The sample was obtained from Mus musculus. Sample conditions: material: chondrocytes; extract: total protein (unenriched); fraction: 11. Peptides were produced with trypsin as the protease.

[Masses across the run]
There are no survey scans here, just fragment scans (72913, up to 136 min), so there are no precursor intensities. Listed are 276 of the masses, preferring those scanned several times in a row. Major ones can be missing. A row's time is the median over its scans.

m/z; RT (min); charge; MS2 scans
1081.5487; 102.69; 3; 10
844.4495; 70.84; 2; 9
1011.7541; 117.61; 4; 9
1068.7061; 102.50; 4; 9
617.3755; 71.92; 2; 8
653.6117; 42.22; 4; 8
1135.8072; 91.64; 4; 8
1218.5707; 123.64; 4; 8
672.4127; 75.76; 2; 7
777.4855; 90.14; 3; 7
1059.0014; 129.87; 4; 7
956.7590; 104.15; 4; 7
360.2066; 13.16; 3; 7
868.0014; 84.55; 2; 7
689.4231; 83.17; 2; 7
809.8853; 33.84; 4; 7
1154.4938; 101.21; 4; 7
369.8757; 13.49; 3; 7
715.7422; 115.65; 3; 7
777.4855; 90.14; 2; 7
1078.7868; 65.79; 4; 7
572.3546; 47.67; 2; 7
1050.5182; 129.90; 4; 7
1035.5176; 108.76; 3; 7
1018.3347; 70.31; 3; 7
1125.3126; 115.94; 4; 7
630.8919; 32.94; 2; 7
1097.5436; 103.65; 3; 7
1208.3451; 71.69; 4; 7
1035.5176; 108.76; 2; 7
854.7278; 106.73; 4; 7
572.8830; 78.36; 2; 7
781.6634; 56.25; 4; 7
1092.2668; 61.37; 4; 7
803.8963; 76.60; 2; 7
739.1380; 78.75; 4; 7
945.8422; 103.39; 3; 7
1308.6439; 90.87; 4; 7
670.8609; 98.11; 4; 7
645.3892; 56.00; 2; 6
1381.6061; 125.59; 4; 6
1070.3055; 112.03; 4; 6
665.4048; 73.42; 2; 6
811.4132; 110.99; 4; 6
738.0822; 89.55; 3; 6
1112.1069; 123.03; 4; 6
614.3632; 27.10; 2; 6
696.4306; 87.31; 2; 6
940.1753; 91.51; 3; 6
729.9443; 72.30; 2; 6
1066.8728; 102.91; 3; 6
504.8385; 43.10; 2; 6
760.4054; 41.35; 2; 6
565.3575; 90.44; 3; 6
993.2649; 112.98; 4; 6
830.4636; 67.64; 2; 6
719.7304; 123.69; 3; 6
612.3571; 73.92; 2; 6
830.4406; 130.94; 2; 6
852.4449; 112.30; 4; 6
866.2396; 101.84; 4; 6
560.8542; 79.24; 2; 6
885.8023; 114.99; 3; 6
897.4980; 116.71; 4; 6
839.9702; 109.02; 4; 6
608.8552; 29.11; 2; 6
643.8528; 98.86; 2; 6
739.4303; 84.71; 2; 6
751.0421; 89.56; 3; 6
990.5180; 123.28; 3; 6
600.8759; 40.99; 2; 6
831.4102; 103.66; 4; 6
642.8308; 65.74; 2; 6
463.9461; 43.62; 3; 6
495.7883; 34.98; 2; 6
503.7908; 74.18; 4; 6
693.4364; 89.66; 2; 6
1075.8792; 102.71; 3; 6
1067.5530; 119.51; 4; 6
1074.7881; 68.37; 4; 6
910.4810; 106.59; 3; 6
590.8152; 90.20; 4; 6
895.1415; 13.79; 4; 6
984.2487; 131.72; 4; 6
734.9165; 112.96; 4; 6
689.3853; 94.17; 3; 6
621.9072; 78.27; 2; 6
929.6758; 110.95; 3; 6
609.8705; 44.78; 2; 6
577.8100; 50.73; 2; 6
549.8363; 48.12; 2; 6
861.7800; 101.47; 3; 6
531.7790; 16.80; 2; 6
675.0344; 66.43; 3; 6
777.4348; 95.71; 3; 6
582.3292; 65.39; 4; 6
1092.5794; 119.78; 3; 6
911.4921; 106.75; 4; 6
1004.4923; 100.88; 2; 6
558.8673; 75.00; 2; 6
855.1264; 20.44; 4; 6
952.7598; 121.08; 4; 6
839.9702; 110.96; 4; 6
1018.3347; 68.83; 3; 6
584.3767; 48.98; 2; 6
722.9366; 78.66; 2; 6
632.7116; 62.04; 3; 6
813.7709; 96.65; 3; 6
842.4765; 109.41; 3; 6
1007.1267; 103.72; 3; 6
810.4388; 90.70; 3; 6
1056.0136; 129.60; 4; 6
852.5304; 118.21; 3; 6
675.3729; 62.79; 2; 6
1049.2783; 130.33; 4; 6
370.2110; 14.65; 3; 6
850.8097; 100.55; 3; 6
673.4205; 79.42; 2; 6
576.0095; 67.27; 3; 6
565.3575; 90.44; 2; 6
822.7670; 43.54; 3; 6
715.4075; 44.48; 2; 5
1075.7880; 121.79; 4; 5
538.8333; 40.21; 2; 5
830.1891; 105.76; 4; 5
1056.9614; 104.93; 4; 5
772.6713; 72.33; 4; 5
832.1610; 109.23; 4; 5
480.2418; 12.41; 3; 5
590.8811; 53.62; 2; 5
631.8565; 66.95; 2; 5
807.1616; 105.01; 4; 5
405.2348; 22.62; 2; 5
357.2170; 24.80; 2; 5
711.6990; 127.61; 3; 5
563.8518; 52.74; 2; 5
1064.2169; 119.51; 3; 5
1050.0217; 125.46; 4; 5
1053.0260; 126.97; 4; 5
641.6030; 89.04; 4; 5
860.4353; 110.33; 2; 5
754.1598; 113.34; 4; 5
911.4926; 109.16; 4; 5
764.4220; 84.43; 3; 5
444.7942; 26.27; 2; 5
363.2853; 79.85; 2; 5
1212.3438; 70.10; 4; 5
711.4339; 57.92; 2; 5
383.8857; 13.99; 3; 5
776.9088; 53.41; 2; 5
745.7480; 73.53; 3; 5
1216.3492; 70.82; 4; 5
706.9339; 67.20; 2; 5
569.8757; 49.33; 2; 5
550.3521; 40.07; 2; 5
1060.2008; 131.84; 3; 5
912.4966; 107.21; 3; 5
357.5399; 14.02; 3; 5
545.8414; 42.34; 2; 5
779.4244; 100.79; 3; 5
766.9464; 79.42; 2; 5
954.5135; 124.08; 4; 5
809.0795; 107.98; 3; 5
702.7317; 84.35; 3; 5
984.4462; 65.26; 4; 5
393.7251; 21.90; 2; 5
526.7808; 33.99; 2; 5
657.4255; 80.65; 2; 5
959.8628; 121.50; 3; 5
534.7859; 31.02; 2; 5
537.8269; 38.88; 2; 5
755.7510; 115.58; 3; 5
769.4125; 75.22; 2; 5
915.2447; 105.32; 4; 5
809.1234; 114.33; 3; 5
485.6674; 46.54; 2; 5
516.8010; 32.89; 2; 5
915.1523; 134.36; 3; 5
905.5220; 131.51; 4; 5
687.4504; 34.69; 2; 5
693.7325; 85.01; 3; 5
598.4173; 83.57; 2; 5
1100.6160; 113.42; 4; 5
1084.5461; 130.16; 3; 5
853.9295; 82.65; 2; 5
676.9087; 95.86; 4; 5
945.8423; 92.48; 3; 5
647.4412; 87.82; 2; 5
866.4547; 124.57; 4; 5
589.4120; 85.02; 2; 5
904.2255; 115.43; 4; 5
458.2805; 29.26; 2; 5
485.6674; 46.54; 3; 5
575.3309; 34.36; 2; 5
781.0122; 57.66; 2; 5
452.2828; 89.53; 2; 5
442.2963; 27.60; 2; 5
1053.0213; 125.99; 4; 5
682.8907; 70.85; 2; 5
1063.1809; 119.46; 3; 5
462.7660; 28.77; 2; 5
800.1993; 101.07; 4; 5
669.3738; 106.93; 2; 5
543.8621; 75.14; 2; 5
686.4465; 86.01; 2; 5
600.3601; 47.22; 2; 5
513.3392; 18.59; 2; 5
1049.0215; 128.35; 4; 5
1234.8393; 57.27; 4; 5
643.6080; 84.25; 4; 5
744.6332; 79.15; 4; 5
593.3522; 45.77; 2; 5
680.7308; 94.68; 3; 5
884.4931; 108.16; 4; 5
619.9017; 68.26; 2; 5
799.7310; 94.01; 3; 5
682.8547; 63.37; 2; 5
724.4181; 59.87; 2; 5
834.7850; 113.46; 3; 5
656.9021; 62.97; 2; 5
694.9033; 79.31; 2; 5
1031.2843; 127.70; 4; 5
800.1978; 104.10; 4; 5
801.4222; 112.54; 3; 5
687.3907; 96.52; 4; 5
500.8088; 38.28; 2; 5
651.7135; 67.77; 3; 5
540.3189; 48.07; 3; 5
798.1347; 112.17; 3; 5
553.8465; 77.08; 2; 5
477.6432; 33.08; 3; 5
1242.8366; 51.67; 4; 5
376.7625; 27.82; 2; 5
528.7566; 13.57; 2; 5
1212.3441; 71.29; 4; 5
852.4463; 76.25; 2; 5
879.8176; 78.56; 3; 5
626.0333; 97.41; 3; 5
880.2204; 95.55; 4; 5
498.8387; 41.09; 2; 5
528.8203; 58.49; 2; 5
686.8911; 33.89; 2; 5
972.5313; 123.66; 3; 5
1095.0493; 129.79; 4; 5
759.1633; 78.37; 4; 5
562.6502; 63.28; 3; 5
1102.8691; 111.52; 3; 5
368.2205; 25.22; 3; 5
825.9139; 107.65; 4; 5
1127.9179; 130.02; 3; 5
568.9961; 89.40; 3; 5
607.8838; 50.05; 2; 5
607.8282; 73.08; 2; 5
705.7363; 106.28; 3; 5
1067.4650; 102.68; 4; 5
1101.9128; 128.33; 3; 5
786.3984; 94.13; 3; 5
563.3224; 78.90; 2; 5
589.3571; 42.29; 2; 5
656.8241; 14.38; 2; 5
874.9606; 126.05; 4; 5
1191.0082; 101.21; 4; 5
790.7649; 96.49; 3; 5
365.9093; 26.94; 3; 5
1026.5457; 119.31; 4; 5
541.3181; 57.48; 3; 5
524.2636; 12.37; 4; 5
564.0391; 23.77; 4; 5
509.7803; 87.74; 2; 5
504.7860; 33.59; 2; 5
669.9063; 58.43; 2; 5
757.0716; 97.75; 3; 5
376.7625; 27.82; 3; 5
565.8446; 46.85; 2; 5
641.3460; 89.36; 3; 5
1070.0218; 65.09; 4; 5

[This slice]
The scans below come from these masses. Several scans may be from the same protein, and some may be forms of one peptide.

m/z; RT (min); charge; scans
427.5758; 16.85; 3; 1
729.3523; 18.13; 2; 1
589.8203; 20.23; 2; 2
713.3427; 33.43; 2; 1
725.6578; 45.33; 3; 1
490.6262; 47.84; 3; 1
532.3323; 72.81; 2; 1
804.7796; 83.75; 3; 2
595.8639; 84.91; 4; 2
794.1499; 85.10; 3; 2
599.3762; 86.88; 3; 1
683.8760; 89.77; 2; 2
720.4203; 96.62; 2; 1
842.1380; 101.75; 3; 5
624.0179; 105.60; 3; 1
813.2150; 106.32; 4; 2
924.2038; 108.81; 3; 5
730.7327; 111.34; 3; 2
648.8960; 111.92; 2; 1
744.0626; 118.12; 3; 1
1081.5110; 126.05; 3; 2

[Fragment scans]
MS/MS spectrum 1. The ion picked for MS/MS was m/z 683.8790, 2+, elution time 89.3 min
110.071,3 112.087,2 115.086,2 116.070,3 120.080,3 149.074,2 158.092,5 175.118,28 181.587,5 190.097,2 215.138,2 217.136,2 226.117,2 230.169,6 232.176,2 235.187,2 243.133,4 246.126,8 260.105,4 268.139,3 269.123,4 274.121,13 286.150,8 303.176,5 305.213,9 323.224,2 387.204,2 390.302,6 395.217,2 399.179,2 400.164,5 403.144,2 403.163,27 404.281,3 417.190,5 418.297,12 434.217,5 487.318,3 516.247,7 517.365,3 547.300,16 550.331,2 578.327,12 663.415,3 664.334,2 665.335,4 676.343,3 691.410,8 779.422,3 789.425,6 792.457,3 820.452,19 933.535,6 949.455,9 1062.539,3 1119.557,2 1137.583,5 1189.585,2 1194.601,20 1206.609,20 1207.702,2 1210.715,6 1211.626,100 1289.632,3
Peak labels:
| m/z | ion |
|---|---|
| 112.087 | imm R-NH3 |
| 158.092 | y1-NH3 |
| 175.118 | y1 |
| 286.150 | y2-NH3 |
| 303.176 | y2 |
| 305.213 | intact tag |
| 390.302 | a1 |
| 395.217 | y6++ |
| 403.163 | int(C(+57.02)LE) |
| 417.190 | y3-NH3 |
| 418.297 | b1 |
| 434.217 | y3 |
| 516.247 | int(C(+57.02)LEI) |
| 547.300 | y4 |
| 550.331 | a2 |
| 578.327 | b2 |
| 663.415 | a3 |
| 676.343 | y5 |
| 691.410 | b3 |
| 789.425 | y6 |
| 792.457 | a4 |
| 820.452 | b4 |
| 933.535 | b5 |
| 949.455 | y7 |
Top candidate: (+304.21)-IC(+57.02)LEIMQR
Conf.: very high

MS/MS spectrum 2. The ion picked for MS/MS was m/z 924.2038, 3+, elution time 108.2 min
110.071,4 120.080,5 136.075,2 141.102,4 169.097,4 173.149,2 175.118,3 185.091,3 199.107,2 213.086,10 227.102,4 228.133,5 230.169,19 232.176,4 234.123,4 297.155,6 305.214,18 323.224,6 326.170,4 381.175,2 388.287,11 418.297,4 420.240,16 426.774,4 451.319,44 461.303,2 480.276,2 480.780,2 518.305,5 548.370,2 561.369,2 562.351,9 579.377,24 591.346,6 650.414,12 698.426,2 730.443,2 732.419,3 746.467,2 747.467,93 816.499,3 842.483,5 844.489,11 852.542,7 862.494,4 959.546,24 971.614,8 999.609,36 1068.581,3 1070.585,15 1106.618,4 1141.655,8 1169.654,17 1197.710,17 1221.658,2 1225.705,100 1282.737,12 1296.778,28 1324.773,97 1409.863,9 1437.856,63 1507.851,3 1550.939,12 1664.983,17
Peak labels:
| m/z | ion |
|---|---|
| 120.080 | imm F |
| 141.102 | int(PA-CO) |
| 169.097 | int(PA) |
| 185.091 | int(PD-CO) |
| 199.107 | int(PE-CO) |
| 213.086 | int(PD) |
| 227.102 | int(PE) |
| 228.133 | int(IN) |
| 297.155 | int(PAQ) |
| 305.214 | intact tag |
| 326.170 | int(PEV) |
| 381.175 | int(PDPA) |
| 420.240 | b1 |
| 426.774 | b2++ |
| 451.319 | y1 |
| 480.276 | y6++ |
| 480.780 | y6++ isotope |
| 561.369 | y2-H2O |
| 562.351 | y2-NH3 |
| 579.377 | y2 |
| 650.414 | y3 |
| 730.443 | y4-NH3 |
| 747.467 | y4 |
| 844.489 | y5-H2O |
| 852.542 | b2 |
| 862.494 | y5 |
| 959.546 | y6 |
| 971.614 | a3 |
| 999.609 | b3 |
| 1106.618 | y7 |
| 1197.710 | a5 |
| 1225.705 | b5 |
| 1296.778 | a6 |
| 1324.773 | b6 |
| 1409.863 | a7 |
| 1437.856 | b7 |
| 1550.939 | b8 |
| 1664.983 | b9 |
Top candidate: (+304.21)-DK(+304.21)FPEVIINFPDPAQK(+304.21)
Conf.: very high

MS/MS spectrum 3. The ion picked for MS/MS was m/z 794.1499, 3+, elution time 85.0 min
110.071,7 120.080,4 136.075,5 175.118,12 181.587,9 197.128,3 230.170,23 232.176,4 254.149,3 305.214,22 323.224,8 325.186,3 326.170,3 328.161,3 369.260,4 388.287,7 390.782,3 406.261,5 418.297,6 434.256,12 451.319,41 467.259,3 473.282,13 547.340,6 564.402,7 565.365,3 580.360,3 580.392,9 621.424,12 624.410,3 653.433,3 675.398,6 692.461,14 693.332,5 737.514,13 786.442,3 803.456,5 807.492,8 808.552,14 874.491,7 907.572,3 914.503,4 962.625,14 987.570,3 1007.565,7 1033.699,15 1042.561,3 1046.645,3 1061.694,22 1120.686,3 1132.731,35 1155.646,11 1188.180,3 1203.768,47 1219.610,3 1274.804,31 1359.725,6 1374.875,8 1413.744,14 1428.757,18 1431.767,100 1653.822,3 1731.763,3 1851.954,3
Peak labels:
| m/z | ion |
|---|---|
| 254.149 | int(PGV) |
| 305.214 | intact tag |
| 325.186 | int(APGV) |
| 369.260 | b1++ |
| 451.319 | y1 |
| 467.259 | int(PGVAAA) |
| 564.402 | y2 |
| 621.424 | y3 |
| 692.461 | y4 |
| 737.514 | b1 |
| 807.492 | y5 |
| 808.552 | b2 |
| 962.625 | b4 |
| 1007.565 | y7 |
| 1033.699 | a5 |
| 1061.694 | b5 |
| 1132.731 | b6 |
| 1203.768 | b7 |
| 1274.804 | b8 |
Top candidate: (+304.21)-K(+304.21)APGVAAAVAEDAGLK(+304.21)
Conf.: very high

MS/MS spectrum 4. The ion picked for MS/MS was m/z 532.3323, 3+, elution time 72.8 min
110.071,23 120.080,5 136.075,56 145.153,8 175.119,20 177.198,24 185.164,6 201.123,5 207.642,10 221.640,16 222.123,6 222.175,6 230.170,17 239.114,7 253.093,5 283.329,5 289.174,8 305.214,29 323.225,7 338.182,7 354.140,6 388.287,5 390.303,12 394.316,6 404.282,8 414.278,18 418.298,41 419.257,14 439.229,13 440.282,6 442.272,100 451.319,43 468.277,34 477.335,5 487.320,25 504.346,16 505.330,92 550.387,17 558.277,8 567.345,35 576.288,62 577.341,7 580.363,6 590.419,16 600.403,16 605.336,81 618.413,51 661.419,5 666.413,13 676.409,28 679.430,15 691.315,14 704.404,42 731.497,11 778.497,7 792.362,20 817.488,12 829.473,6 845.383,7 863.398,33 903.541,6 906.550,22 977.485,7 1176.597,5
Peak labels:
| m/z | ion |
|---|---|
| 110.071 | imm H |
| 136.075 | imm Y |
| 221.640 | b1++ |
| 305.214 | intact tag |
| 414.278 | a1 |
| 442.272 | b1 |
| 451.319 | y1 |
| 487.320 | y6-NH3++ |
| 550.387 | y2 |
| 577.341 | a2 |
| 605.336 | b2 |
| 661.419 | y3-H2O |
| 676.409 | a3 |
| 679.430 | y3 |
| 704.404 | b3 |
| 778.497 | y4 |
| 817.488 | b4 |
Top candidate: (+304.21)-HYVLVEVK(+304.21)
Conf.: very high
Probable co-eluting peptide: (+304.21)-LSIIATDHTYR, charge 3, m/z 531.97; its peaks: y1 175.119, y2 338.182, y3 439.229, b2 505.330, y4 576.288, b3 618.413, y5 691.315, b4 731.497, y6 792.362, y7 863.398, y10 1176.597

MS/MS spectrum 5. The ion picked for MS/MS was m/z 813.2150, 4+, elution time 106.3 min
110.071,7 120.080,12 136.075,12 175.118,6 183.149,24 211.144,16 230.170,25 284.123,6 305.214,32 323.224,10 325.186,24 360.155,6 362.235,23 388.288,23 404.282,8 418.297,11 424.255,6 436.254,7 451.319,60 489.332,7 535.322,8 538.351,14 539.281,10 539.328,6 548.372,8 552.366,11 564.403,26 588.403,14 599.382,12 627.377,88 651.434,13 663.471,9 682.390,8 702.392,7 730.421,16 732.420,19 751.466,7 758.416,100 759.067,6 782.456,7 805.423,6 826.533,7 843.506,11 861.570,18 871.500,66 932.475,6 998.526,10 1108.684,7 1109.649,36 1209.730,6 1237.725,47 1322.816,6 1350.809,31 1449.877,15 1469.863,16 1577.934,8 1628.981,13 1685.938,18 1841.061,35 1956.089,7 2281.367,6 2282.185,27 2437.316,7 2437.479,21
Peak labels:
| m/z | ion |
|---|---|
| 136.075 | imm Y |
| 183.149 | int(LP-CO) |
| 211.144 | int(LP) |
| 284.123 | int(PGE) |
| 305.214 | intact tag |
| 325.186 | int(PIN) |
| 362.235 | b1 |
| 424.255 | int(PINV) |
| 451.319 | y1 |
| 539.281 | int(PINVD) |
| 564.403 | y2 |
| 599.382 | a4 |
| 627.377 | b4 |
| 663.471 | y3 |
| 730.421 | a5 |
| 732.420 | int(PDSK(+304.21)) |
| 758.416 | b5 |
| 826.533 | y4 |
| 843.506 | a6 |
| 871.500 | b6 |
| 1109.649 | y7 |
| 1628.981 | y9 |
| 1841.061 | y11 |
| 1956.089 | y12 |
Top candidate: (+304.21)-GPPAMLPINVDPDSK(+304.21)PGEYVLK(+304.21)
Conf.: very high
Probable co-eluting peptide: (+304.21)-IAVYSC(+57.02)PFDGMITETK(+304.21), charge 3, m/z 814.10; its peaks: b2 489.332, y2 552.366, b3 588.403, b4 751.466, y4 782.456, b6 998.526

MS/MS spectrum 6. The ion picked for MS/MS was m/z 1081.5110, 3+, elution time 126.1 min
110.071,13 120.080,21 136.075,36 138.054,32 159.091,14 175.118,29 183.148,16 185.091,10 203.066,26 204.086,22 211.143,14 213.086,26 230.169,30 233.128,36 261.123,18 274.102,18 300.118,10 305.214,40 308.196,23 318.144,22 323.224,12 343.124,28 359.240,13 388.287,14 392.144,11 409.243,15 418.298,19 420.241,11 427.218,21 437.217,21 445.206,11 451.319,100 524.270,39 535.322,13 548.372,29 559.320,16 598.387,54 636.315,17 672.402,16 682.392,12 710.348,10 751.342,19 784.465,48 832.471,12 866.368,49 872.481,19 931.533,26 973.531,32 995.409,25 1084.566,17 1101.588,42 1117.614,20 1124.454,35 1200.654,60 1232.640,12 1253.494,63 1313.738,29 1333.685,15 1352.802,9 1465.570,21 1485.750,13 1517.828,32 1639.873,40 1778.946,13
Peak labels:
| m/z | ion |
|---|---|
| 120.080 | imm F |
| 136.075 | imm Y |
| 175.118 | y1 |
| 305.214 | intact tag |
| 318.144 | int(PYG) |
| 359.240 | y3 |
| 420.241 | b1 |
| 559.320 | y5 |
| 636.315 | b3 |
| 672.402 | y6 |
| 751.342 | b4 |
| 866.368 | b5 |
| 872.481 | y8 |
| 973.531 | y9 |
| 995.409 | b6 |
| 1084.566 | y10-NH3 |
| 1101.588 | y10 |
| 1124.454 | b7 |
| 1200.654 | y11 |
| 1253.494 | b8 |
| 1313.738 | y12 |
| 1465.570 | b10 |
| 1517.828 | y14 |
Top candidate: (+304.21)-DTDDDEEEPDPYGFIVQTAEIAEIAR
Conf.: very high

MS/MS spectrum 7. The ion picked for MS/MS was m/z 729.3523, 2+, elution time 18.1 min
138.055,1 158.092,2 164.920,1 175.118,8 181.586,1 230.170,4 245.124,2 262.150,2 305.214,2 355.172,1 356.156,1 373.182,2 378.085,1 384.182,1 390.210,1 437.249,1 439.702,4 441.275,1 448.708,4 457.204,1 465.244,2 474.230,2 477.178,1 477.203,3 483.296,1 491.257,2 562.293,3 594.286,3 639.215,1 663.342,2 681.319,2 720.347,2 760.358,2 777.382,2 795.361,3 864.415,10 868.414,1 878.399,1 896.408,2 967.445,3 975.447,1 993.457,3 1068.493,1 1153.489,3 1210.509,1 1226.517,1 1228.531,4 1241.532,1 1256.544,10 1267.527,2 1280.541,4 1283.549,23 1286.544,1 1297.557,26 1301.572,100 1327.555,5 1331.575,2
Peak labels:
| m/z | ion |
|---|---|
| 158.092 | y1-NH3 |
| 175.118 | y1 |
| 245.124 | y2-NH3 |
| 262.150 | y2 |
| 305.214 | intact tag |
| 373.182 | y3-NH3 |
| 390.210 | y3 |
| 437.249 | a1 |
| 465.244 | b1 |
| 474.230 | y4-NH3 |
| 491.257 | y4 |
| 562.293 | y5 |
| 594.286 | b2 |
| 663.342 | y6 |
| 681.319 | b3 |
| 720.347 | precursor-H2O++ |
| 760.358 | y7-NH3 |
| 777.382 | y7 |
| 795.361 | b4 |
| 864.415 | y8 |
| 868.414 | a5 |
| 878.399 | b5-H2O |
| 896.408 | b5 |
| 967.445 | b6 |
| 975.447 | y9-H2O |
| 993.457 | y9 |
| 1068.493 | b7 |
Top candidate: (+304.21)-C(+57.02)ESNTATQSR
Conf.: very high

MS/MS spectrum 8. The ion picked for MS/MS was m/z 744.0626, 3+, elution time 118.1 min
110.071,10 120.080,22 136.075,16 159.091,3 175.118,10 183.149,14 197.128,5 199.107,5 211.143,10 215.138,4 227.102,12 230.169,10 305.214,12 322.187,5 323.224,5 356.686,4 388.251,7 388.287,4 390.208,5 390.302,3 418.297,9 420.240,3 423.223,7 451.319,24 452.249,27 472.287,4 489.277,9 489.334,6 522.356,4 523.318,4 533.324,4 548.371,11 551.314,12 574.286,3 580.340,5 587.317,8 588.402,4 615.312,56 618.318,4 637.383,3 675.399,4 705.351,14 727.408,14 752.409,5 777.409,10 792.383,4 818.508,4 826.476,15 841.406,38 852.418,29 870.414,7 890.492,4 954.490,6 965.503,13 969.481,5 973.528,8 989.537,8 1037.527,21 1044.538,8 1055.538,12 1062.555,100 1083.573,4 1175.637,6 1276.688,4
Peak labels:
| m/z | ion |
|---|---|
| 120.080 | imm F |
| 136.075 | imm Y |
| 175.118 | y1 |
| 183.149 | int(LP-CO) |
| 197.128 | int(LT-H2O) |
| 199.107 | int(PE-CO) |
| 211.143 | int(LP) |
| 215.138 | int(LT) |
| 227.102 | int(PE) |
| 305.214 | intact tag |
| 390.208 | y3 |
| 452.249 | b1 |
| 489.277 | y4 |
| 551.314 | b2-CH4SO |
| 574.286 | int(PLFSE) |
| 587.317 | a2 |
| 615.312 | b2 |
| 618.318 | y5 |
| 705.351 | y6 |
| 777.409 | b4-CH4SO |
| 841.406 | b4 |
| 852.418 | y7 |
| 890.492 | b5-CH4SO |
| 954.490 | b5 |
| 965.503 | y8 |
| 1037.527 | b6-H2O |
| 1044.538 | y9-H2O |
| 1055.538 | b6 |
| 1062.555 | y9 |
| 1175.637 | y10 |
| 1276.688 | y11 |
Top candidate: (+304.21)-M(+15.99)YPELTLPLFSEVSQR
Conf.: very high

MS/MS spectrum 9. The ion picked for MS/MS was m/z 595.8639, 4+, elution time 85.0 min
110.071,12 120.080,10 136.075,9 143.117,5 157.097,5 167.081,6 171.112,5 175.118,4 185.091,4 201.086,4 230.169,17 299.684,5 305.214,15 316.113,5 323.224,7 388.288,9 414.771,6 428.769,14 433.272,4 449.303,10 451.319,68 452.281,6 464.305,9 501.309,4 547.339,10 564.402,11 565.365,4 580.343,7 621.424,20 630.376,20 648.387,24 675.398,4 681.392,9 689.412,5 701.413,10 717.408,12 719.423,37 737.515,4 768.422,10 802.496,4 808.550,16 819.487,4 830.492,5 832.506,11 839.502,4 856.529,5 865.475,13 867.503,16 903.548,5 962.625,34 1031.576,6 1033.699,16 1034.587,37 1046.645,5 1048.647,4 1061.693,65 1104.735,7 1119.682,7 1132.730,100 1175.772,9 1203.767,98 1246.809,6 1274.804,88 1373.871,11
Same neutral mass as scan 3, at another charge and at about the same time. The peaks in common include that scan's b4, b5, b6, b7, b8, y1, y2 and y3.
Peak labels:
| m/z | ion |
|---|---|
| 143.117 | int(VA-CO) |
| 157.097 | int(GV) |
| 171.112 | int(VA) |
| 201.086 | int(AE) |
| 305.214 | intact tag |
| 316.113 | int(AED) |
| 451.319 | y1 |
| 564.402 | y2 |
| 621.424 | y3 |
| 737.515 | b1 |
| 808.550 | b2 |
| 962.625 | b4 |
| 1033.699 | a5 |
| 1061.693 | b5 |
| 1104.735 | a6 |
| 1132.730 | b6 |
| 1175.772 | a7 |
| 1203.767 | b7 |
| 1246.809 | a8 |
| 1274.804 | b8 |
| 1373.871 | b9 |
Top candidate: (+304.21)-K(+304.21)APGVAAAVAEDAGLK(+304.21)
Conf.: very high

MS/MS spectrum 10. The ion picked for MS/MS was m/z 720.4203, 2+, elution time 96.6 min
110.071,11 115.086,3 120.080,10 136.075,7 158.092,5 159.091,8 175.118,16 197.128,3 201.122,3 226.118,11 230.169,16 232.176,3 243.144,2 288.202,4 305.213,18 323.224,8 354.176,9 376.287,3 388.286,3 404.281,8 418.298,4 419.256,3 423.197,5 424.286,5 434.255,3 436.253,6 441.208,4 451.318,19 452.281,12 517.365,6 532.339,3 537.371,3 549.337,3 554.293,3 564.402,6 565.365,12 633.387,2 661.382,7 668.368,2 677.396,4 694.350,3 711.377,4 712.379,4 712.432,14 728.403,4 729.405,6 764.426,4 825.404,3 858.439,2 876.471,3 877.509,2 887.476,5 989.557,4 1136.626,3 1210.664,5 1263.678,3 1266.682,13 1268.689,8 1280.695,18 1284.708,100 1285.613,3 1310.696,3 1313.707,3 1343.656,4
Peak labels:
| m/z | ion |
|---|---|
| 120.080 | imm F |
| 158.092 | y1-NH3 |
| 175.118 | y1 |
| 243.144 | y4-H2O++ |
| 288.202 | y2 |
| 305.213 | intact tag |
| 424.286 | a1 |
| 452.281 | b1 |
| 537.371 | a2 |
| 565.365 | b2 |
| 711.377 | y6-NH3 |
| 712.432 | b3 |
| 728.403 | y6 |
| 858.439 | y7-NH3 |
Top candidate: (+304.21)-FLFPQQSLR
Conf.: very high

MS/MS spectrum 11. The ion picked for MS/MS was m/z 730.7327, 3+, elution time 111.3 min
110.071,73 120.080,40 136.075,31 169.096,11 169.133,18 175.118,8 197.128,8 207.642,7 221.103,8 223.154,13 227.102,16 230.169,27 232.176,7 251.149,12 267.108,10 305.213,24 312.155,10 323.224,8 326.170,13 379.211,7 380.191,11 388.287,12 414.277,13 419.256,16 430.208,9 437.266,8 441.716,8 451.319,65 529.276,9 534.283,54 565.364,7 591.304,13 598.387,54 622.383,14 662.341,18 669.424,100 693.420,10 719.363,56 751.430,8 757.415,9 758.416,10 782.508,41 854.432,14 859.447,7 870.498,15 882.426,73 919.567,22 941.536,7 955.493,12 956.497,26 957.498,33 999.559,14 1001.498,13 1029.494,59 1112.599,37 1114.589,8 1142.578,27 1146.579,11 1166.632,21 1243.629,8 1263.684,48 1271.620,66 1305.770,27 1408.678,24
Peak labels:
| m/z | ion |
|---|---|
| 110.071 | imm H |
| 120.080 | imm F |
| 136.075 | imm Y |
| 223.154 | int(HL-CO) |
| 251.149 | int(HL) |
| 267.108 | int(EH) |
| 305.213 | intact tag |
| 380.191 | int(LEH) |
| 419.256 | b1 |
| 451.319 | y1 |
| 534.283 | b2 |
| 591.304 | b3 |
| 598.387 | y2 |
| 662.341 | b4 |
| 669.424 | y3 |
| 719.363 | b5 |
| 782.508 | y4 |
| 854.432 | a6 |
| 882.426 | b6 |
| 919.567 | y5 |
| 1001.498 | a7 |
| 1029.494 | b7 |
| 1114.589 | a8 |
| 1142.578 | b8 |
| 1243.629 | a9 |
| 1271.620 | b9 |
| 1408.678 | b10 |
Top candidate: (+304.21)-NN(+0.98)GAGYFLEHLAFK(+304.21)
Conf.: very high

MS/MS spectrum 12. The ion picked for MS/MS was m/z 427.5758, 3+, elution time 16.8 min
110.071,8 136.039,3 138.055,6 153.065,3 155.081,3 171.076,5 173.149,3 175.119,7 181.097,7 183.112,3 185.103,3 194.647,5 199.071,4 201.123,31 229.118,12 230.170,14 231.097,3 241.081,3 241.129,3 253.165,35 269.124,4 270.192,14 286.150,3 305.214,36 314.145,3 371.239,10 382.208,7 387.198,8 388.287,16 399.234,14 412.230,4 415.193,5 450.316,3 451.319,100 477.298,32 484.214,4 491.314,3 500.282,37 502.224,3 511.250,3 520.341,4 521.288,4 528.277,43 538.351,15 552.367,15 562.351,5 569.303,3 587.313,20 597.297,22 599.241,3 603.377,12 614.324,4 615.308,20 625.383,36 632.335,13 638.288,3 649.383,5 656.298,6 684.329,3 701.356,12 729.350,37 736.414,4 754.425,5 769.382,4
Peak labels:
| m/z | ion |
|---|---|
| 253.165 | b2-NH3 |
| 270.192 | b2 |
| 286.150 | int(RE) |
| 305.214 | intact tag |
| 371.239 | a3 |
| 382.208 | b3-NH3 |
| 399.234 | b3 |
| 415.193 | int(REE) |
| 451.319 | y1 |
| 500.282 | a4 |
| 502.224 | int(REES) |
| 511.250 | b4-NH3 |
| 528.277 | b4 |
| 552.367 | y2 |
| 587.313 | a5 |
| 597.297 | b5-H2O |
| 615.308 | b5 |
| 649.383 | y3-NH3 |
| 701.356 | a6 |
| 729.350 | b6 |
| 736.414 | y4-NH3 |
Top candidate: IREESNTK(+304.21)
Conf.: very high

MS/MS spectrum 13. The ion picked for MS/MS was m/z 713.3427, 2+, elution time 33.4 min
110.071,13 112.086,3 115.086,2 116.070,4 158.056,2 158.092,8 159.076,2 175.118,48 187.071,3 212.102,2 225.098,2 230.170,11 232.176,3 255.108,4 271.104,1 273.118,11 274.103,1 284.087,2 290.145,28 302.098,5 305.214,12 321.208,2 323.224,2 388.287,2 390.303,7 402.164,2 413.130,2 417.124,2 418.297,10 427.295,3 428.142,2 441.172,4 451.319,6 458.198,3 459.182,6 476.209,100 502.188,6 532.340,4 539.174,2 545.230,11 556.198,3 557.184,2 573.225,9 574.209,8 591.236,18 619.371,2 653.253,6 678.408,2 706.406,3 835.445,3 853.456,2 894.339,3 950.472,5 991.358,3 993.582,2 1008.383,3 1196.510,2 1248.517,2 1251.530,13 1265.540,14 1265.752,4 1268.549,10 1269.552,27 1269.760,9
Peak labels:
| m/z | ion |
|---|---|
| 112.086 | imm R-NH3 |
| 158.092 | y1-NH3 |
| 159.076 | int(GE-CO) |
| 175.118 | y1 |
| 187.071 | int(GE) |
| 273.118 | y2-NH3 |
| 284.087 | int(EN(+0.98)G-H2O) |
| 290.145 | y2 |
| 302.098 | int(EN(+0.98)G) |
| 305.214 | intact tag |
| 390.303 | a1 |
| 402.164 | y3-NH3 |
| 417.124 | int(N(+0.98)GED) |
| 418.297 | b1 |
| 458.198 | y4-H2O |
| 459.182 | y4-NH3 |
| 476.209 | y4 |
| 532.340 | b2 |
| 573.225 | y5-H2O |
| 574.209 | y5-NH3 |
| 591.236 | y5 |
| 619.371 | b3 |
| 678.408 | a4 |
| 706.406 | b4 |
| 835.445 | b5 |
| 894.339 | y8 |
| 950.472 | b6 |
| 991.358 | y9-NH3 |
| 1008.383 | y9 |
Top candidate: (+304.21)-LNSSEN(+0.98)GEDR
Conf.: very high

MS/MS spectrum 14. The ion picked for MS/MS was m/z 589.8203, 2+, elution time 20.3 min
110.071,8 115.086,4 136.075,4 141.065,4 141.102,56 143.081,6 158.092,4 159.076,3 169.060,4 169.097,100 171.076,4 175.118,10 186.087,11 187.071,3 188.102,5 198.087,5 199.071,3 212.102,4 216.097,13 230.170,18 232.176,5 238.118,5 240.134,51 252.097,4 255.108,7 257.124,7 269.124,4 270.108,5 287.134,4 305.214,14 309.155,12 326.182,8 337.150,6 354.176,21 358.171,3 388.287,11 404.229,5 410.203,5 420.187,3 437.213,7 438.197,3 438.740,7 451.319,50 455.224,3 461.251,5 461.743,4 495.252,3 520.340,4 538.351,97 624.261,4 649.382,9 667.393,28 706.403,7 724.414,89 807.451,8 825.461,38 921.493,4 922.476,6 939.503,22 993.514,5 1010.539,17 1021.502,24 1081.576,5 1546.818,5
Peak labels: no assignments
Top candidate: no reliable match

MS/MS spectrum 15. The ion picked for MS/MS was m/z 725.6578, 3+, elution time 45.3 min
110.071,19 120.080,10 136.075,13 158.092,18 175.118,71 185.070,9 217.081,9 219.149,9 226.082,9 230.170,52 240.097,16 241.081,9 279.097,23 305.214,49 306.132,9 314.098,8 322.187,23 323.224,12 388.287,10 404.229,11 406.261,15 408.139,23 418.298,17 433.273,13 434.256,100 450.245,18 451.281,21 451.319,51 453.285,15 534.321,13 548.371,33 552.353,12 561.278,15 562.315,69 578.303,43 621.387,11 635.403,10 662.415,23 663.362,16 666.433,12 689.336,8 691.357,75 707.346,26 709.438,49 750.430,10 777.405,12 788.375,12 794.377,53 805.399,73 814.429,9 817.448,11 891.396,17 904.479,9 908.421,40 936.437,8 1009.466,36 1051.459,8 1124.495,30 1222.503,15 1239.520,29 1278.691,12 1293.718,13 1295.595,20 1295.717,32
Peak labels:
| m/z | ion |
|---|---|
| 120.080 | imm F |
| 158.092 | y1-NH3 |
| 175.118 | y1 |
| 217.081 | int(DT) |
| 305.214 | intact tag |
| 322.187 | y2 |
| 406.261 | a1 |
| 434.256 | b1 |
| 450.245 | y3 |
| 534.321 | a2 |
| 561.278 | y4-NH3 |
| 562.315 | b2 |
| 578.303 | y4 |
| 663.362 | a3 |
| 689.336 | y5-H2O |
| 691.357 | b3 |
| 707.346 | y5 |
| 777.405 | a4 |
| 788.375 | b4-NH3 |
| 794.377 | y6 |
| 805.399 | b4 |
| 891.396 | y7-NH3 |
| 908.421 | y7 |
| 936.437 | b5 |
| 1009.466 | y8 |
| 1051.459 | b6 |
| 1124.495 | y9 |
| 1222.503 | y10-NH3 |
| 1239.520 | y10 |
Top candidate: (+304.21)-EQENMDDTNSEQQFR
Conf.: very high

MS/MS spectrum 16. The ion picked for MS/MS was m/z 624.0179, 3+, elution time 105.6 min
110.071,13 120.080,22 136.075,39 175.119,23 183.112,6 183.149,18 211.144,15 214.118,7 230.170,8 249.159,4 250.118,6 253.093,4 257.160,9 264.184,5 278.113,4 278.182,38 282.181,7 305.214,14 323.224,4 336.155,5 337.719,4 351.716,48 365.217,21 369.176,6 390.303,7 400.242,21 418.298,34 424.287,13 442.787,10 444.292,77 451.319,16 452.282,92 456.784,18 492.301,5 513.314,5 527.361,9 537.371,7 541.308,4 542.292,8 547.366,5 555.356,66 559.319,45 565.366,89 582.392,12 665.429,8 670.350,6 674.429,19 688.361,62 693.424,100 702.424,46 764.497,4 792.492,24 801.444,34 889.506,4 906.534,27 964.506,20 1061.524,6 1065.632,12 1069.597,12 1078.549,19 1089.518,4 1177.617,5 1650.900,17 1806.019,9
Peak labels:
| m/z | ion |
|---|---|
| 120.080 | imm F |
| 136.075 | imm Y |
| 175.119 | y1 |
| 214.118 | int(VN) |
| 250.118 | int(NY-CO) |
| 257.160 | y2-NH3 |
| 278.113 | int(NY) |
| 305.214 | intact tag |
| 424.287 | a1 |
| 444.292 | y4 |
| 452.282 | b1 |
| 537.371 | a2 |
| 542.292 | y5-NH3 |
| 559.319 | y5 |
| 565.366 | b2 |
| 665.429 | a3 |
| 670.350 | y6-H2O |
| 688.361 | y6 |
| 693.424 | b3 |
| 764.497 | a4 |
| 792.492 | b4 |
| 801.444 | y7 |
| 889.506 | b5-NH3 |
| 906.534 | b5 |
| 964.506 | y8 |
| 1061.524 | y9-NH3 |
| 1069.597 | b6 |
| 1078.549 | y9 |
| 1177.617 | y10 |
Top candidate: (+304.21)-FIQVNYLEN(+0.98)GIVR
Conf.: very high

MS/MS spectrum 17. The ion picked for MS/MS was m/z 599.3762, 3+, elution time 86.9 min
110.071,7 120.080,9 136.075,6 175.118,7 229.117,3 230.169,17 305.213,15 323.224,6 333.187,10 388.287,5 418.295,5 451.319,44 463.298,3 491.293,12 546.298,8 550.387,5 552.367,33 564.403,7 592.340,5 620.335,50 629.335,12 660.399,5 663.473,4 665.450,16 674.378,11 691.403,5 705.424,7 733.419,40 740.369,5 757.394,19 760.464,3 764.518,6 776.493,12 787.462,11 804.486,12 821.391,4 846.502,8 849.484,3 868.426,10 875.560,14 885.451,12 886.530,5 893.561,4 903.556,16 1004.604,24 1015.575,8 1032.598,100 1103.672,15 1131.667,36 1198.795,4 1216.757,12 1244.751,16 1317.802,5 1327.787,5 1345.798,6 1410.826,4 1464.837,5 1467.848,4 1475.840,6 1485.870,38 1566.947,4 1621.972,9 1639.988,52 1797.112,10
Peak labels:
| m/z | ion |
|---|---|
| 229.117 | int(VE) |
| 305.213 | intact tag |
| 451.319 | y1 |
| 552.367 | y2 |
| 665.450 | y3 |
| 674.378 | b3-NH3 |
| 691.403 | b3 |
| 764.518 | y4 |
| 776.493 | a4 |
| 787.462 | b4-NH3 |
| 804.486 | b4 |
| 875.560 | a5 |
| 886.530 | b5-NH3 |
| 893.561 | y5 |
| 903.556 | b5 |
| 1004.604 | a6 |
| 1015.575 | b6-NH3 |
| 1032.598 | b6 |
| 1103.672 | a7 |
| 1131.667 | b7 |
| 1216.757 | a8 |
| 1244.751 | b8 |
| 1317.802 | y9-H2O |
| 1327.787 | b9-H2O |
| 1345.798 | b9 |
Top candidate: (+304.21)-RETLVEVLTK(+304.21)
Conf.: very high

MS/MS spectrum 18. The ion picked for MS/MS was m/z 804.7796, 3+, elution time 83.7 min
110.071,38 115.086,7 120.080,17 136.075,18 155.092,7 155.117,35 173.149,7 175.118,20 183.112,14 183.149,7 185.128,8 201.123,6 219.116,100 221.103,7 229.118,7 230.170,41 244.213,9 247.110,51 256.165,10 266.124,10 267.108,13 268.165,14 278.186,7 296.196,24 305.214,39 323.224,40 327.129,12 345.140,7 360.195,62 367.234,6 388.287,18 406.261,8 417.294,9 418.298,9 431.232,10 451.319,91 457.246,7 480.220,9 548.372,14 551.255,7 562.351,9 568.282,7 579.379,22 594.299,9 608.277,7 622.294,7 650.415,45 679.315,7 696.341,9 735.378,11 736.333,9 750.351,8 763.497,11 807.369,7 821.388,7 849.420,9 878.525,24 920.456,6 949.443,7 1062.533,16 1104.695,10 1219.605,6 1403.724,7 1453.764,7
Peak labels:
| m/z | ion |
|---|---|
| 110.071 | imm H |
| 183.112 | b2-CH4SO |
| 185.128 | int(LA) |
| 201.123 | int(VE-CO) |
| 219.116 | a2 |
| 229.118 | int(VE) |
| 247.110 | b2 |
| 256.165 | int(LAA) |
| 266.124 | int(HQ) |
| 267.108 | int(EH) |
| 296.196 | b3-CH4SO |
| 305.214 | intact tag |
| 360.195 | b3 |
| 367.234 | b4-CH4SO |
| 431.232 | b4 |
| 451.319 | y1 |
| 562.351 | y2-NH3 |
| 579.379 | y2 |
| 650.415 | y3 |
| 763.497 | y4 |
| 878.525 | y5 |
| 1104.695 | y7 |
Top candidate: M(+15.99)VLAAAGGVEHQQLLDLAQK(+304.21)
Conf.: high

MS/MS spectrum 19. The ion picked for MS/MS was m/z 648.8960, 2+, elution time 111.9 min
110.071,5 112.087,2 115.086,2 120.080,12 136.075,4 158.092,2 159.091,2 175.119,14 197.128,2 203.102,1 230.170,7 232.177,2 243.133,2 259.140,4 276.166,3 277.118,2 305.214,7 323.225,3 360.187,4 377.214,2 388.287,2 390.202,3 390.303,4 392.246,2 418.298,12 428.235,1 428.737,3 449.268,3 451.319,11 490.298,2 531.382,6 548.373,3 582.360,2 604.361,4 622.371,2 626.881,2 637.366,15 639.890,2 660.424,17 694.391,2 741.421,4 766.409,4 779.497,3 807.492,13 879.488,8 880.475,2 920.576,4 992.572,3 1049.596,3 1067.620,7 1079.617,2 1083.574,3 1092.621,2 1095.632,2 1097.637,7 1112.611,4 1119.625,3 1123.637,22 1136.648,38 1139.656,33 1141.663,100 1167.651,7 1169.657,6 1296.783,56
Peak labels:
| m/z | ion |
|---|---|
| 112.087 | imm R-NH3 |
| 120.080 | imm F |
| 158.092 | y1-NH3 |
| 175.119 | y1 |
| 259.140 | y2-NH3 |
| 276.166 | y2 |
| 305.214 | intact tag |
| 360.187 | y3-NH3 |
| 377.214 | y3 |
| 390.202 | int(IEF) |
| 390.303 | a1 |
| 418.298 | b1 |
| 490.298 | y4 |
| 531.382 | b2 |
| 637.366 | y5 |
| 639.890 | precursor-H2O++ |
| 660.424 | b3 |
| 766.409 | y6 |
| 779.497 | a4 |
| 807.492 | b4 |
| 879.488 | y7 |
| 920.576 | b5 |
| 1296.783 | precursor |
Top candidate: (+304.21)-LIEFLTTR
Conf.: very high

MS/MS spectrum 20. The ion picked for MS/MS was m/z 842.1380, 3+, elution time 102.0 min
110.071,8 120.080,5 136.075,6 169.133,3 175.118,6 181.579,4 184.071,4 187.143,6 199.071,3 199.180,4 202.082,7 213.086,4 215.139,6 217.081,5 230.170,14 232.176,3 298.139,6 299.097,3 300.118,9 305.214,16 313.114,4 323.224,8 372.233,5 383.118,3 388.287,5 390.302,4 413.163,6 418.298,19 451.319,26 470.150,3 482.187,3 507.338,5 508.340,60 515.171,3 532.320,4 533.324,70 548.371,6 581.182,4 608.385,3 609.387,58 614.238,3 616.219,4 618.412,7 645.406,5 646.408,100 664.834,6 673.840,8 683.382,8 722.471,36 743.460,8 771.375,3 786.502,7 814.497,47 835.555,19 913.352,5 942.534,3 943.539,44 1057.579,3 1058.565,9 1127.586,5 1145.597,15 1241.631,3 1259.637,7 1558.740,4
Peak labels:
| m/z | ion |
|---|---|
| 184.071 | int(SN-H2O) |
| 187.143 | int(TI-CO) |
| 199.071 | int(SE-H2O) |
| 202.082 | int(SN) |
| 215.139 | int(TI) |
| 217.081 | int(SE) |
| 298.139 | int(PAE) |
| 305.214 | intact tag |
| 390.302 | a1 |
| 413.163 | int(PAEN(+0.98)) |
| 418.298 | b1 |
| 451.319 | y1 |
| 508.340 | y2 |
| 533.324 | b2 |
| 609.387 | y3 |
| 614.238 | int(PAEN(+0.98)SN) |
| 618.412 | a3 |
| 646.408 | b3 |
| 722.471 | y4 |
| 743.460 | b4 |
| 786.502 | a5 |
| 814.497 | b5 |
| 835.555 | y5 |
| 943.539 | b6 |
| 1058.565 | b7 |
| 1127.586 | b8-H2O |
| 1145.597 | b8 |
| 1241.631 | b9-H2O |
| 1259.637 | b9 |
| 1558.740 | b12-H2O |
Top candidate: (+304.21)-IDLPAEN(+0.98)SNSETIIITGK(+304.21)
Conf.: high

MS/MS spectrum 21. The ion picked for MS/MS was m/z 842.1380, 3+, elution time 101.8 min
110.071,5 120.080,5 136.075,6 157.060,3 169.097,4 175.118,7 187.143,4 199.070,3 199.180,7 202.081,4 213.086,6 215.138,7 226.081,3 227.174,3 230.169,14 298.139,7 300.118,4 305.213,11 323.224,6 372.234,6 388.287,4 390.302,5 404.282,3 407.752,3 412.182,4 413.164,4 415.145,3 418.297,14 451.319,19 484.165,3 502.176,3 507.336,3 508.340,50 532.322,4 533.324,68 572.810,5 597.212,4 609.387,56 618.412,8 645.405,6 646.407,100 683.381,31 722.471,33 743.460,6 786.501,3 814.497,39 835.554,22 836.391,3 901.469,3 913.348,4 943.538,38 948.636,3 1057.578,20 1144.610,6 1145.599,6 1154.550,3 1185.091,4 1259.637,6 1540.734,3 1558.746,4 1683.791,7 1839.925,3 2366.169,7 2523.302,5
The same precursor as scan 20 and at about the same time. A modification may sit on another residue here, which would move the fragments between the two sites. Shared peaks include scan 20's b5, b6, b9, y1, y2, y3, y4 and y5.
Peak labels:
| m/z | ion |
|---|---|
| 169.097 | int(PA) |
| 187.143 | int(TI-CO) |
| 199.180 | int(II-CO) |
| 202.081 | int(NS) |
| 215.138 | int(TI) |
| 227.174 | int(II) |
| 298.139 | int(PAE) |
| 305.213 | intact tag |
| 390.302 | a1 |
| 412.182 | int(PAEN) |
| 418.297 | b1 |
| 451.319 | y1 |
| 508.340 | y2 |
| 533.324 | b2 |
| 609.387 | y3 |
| 618.412 | a3 |
| 646.407 | b3 |
| 722.471 | y4 |
| 743.460 | b4 |
| 786.501 | a5 |
| 814.497 | b5 |
| 835.554 | y5 |
| 943.538 | b6 |
| 948.636 | y6 |
| 1057.578 | b7 |
| 1144.610 | b8 |
| 1259.637 | b9 |
| 1558.746 | b12-H2O |
Top candidate: (+304.21)-IDLPAENSN(+0.98)SETIIITGK(+304.21)
Conf.: very high

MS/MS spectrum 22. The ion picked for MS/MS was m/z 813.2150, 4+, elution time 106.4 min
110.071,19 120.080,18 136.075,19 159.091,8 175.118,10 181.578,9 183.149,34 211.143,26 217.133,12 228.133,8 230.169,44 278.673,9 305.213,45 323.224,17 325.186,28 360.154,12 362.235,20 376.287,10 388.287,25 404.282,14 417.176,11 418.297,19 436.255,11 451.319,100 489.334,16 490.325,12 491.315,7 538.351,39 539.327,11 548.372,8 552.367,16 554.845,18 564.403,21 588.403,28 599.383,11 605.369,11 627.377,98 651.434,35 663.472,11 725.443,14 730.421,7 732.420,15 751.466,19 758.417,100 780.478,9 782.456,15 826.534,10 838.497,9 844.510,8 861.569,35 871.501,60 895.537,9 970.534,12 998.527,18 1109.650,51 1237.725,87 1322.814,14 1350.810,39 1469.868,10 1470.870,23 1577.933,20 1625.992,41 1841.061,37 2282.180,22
The same precursor as scan 5 and at about the same time. Shared peaks include that scan's b5, b6, y1, y2, y3, y4, y7 and y11.
Peak labels:
| m/z | ion |
|---|---|
| 136.075 | imm Y |
| 305.213 | intact tag |
| 325.186 | int(PIN) |
| 362.235 | b1 |
| 451.319 | y1 |
| 564.403 | y2 |
| 599.383 | a4 |
| 627.377 | b4 |
| 663.472 | y3 |
| 730.421 | a5 |
| 732.420 | int(PDSK(+304.21)) |
| 758.417 | b5 |
| 826.534 | y4 |
| 871.501 | b6 |
| 1109.650 | y7 |
| 1841.061 | y11 |
Top candidate: (+304.21)-GPPAMLPINVDPDSK(+304.21)PGEYVLK(+304.21)
Conf.: high
Probable co-eluting peptide: (+304.21)-IAVYSC(+57.02)PFDGMITETK(+304.21), charge 3, m/z 814.10; its peaks: b2 489.334, y2 552.367, b3 588.403, b4 751.466, y4 782.456, b5 838.497, y5 895.537, b6 998.527

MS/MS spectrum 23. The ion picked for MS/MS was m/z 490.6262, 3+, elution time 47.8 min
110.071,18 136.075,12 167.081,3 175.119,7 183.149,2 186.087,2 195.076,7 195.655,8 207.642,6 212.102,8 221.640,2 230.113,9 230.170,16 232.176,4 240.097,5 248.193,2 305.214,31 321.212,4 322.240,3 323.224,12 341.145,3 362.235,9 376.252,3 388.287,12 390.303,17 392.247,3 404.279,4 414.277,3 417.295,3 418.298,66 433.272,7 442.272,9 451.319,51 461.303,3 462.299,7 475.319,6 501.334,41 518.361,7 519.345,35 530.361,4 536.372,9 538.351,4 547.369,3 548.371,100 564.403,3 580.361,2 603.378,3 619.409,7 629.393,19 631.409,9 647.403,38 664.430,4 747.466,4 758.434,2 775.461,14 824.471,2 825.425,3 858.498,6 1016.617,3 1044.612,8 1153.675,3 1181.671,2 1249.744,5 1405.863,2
Peak labels:
| m/z | ion |
|---|---|
| 212.102 | int(TQ-H2O) |
| 230.113 | int(TQ) |
| 305.214 | intact tag |
| 390.303 | a1 |
| 418.298 | b1 |
| 451.319 | y1 |
| 501.334 | b2-H2O |
| 519.345 | b2 |
| 530.361 | y2-H2O |
| 548.371 | y2 |
| 619.409 | a3 |
| 629.393 | b3-H2O |
| 631.409 | y3-CH4SO |
| 647.403 | b3 |
| 747.466 | a4 |
| 758.434 | b4-NH3 |
| 775.461 | b4 |
| 858.498 | b5-CH4SO |
Top candidate: (+304.21)-ITQQM(+15.99)PK(+304.21)
Conf.: very high

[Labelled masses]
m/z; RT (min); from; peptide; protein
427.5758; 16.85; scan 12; IREESNTK(+304.21); Hdlbp
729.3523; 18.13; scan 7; (+304.21)-C(+57.02)ESNTATQSR; Fry
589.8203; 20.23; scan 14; unassigned; -
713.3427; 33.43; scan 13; (+304.21)-LNSSEN(+0.98)GEDR; Rsrc2
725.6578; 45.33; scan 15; (+304.21)-EQENMDDTNSEQQFR; Fry
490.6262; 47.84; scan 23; (+304.21)-ITQQM(+15.99)PK(+304.21); Hdlbp
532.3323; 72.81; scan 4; (+304.21)-HYVLVEVK(+304.21); Myo9b
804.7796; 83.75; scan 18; M(+15.99)VLAAAGGVEHQQLLDLAQK(+304.21); Uqcrc1
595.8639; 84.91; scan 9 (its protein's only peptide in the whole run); (+304.21)-K(+304.21)APGVAAAVAEDAGLK(+304.21); Dcun1d5 (rests on one peptide)
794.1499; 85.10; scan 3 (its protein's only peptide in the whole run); (+304.21)-K(+304.21)APGVAAAVAEDAGLK(+304.21); Dcun1d5 (rests on one peptide)
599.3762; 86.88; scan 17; (+304.21)-RETLVEVLTK(+304.21); Myo9b
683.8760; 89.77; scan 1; (+304.21)-IC(+57.02)LEIMQR; Hdlbp
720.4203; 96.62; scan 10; (+304.21)-FLFPQQSLR; Fry
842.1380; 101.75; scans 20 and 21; (+304.21)-IDLPAENSN(+0.98)SETIIITGK(+304.21); Hdlbp
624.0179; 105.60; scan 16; (+304.21)-FIQVNYLEN(+0.98)GIVR; Myo9b
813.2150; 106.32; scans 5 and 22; (+304.21)-GPPAMLPINVDPDSK(+304.21)PGEYVLK(+304.21); Fry
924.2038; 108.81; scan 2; (+304.21)-DK(+304.21)FPEVIINFPDPAQK(+304.21); Hdlbp
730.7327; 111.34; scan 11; (+304.21)-NN(+0.98)GAGYFLEHLAFK(+304.21); Uqcrc1
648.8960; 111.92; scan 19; (+304.21)-LIEFLTTR; Fry
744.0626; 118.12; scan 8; (+304.21)-M(+15.99)YPELTLPLFSEVSQR; Fry
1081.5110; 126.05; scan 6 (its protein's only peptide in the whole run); (+304.21)-DTDDDEEEPDPYGFIVQTAEIAEIAR; Cep170b (rests on one peptide)

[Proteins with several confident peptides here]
- Scans 1, 2, 12, 20, 21 and 23: 5 peptides of Vigilin (Hdlbp, Q8VDJ3). These scans cover residues 103-110, 390-396, 535-550 and 607-632 of its 1268 residues.
- Scans 4, 16 and 17: 3 peptides of Unconventional myosin-IXb (Myo9b, Q9QY06). These scans cover residues 62-69, 299-311 and 446-455 of its 2114 residues.
- Scans 5, 7, 8, 10, 15, 19 and 22: 6 peptides of Protein furry homolog (Fry, E9Q8I9). These scans cover residues 47-68, 420-429, 1112-1120, 1329-1344, 1795-1802 and 2450-2464 of its 3020 residues.
- Scans 11 and 18: 2 peptides of Cytochrome b-c1 complex subunit 1, mitochondrial (Uqcrc1, Q9CZ13). These scans cover residues 86-99 and 229-248 of its 480 residues.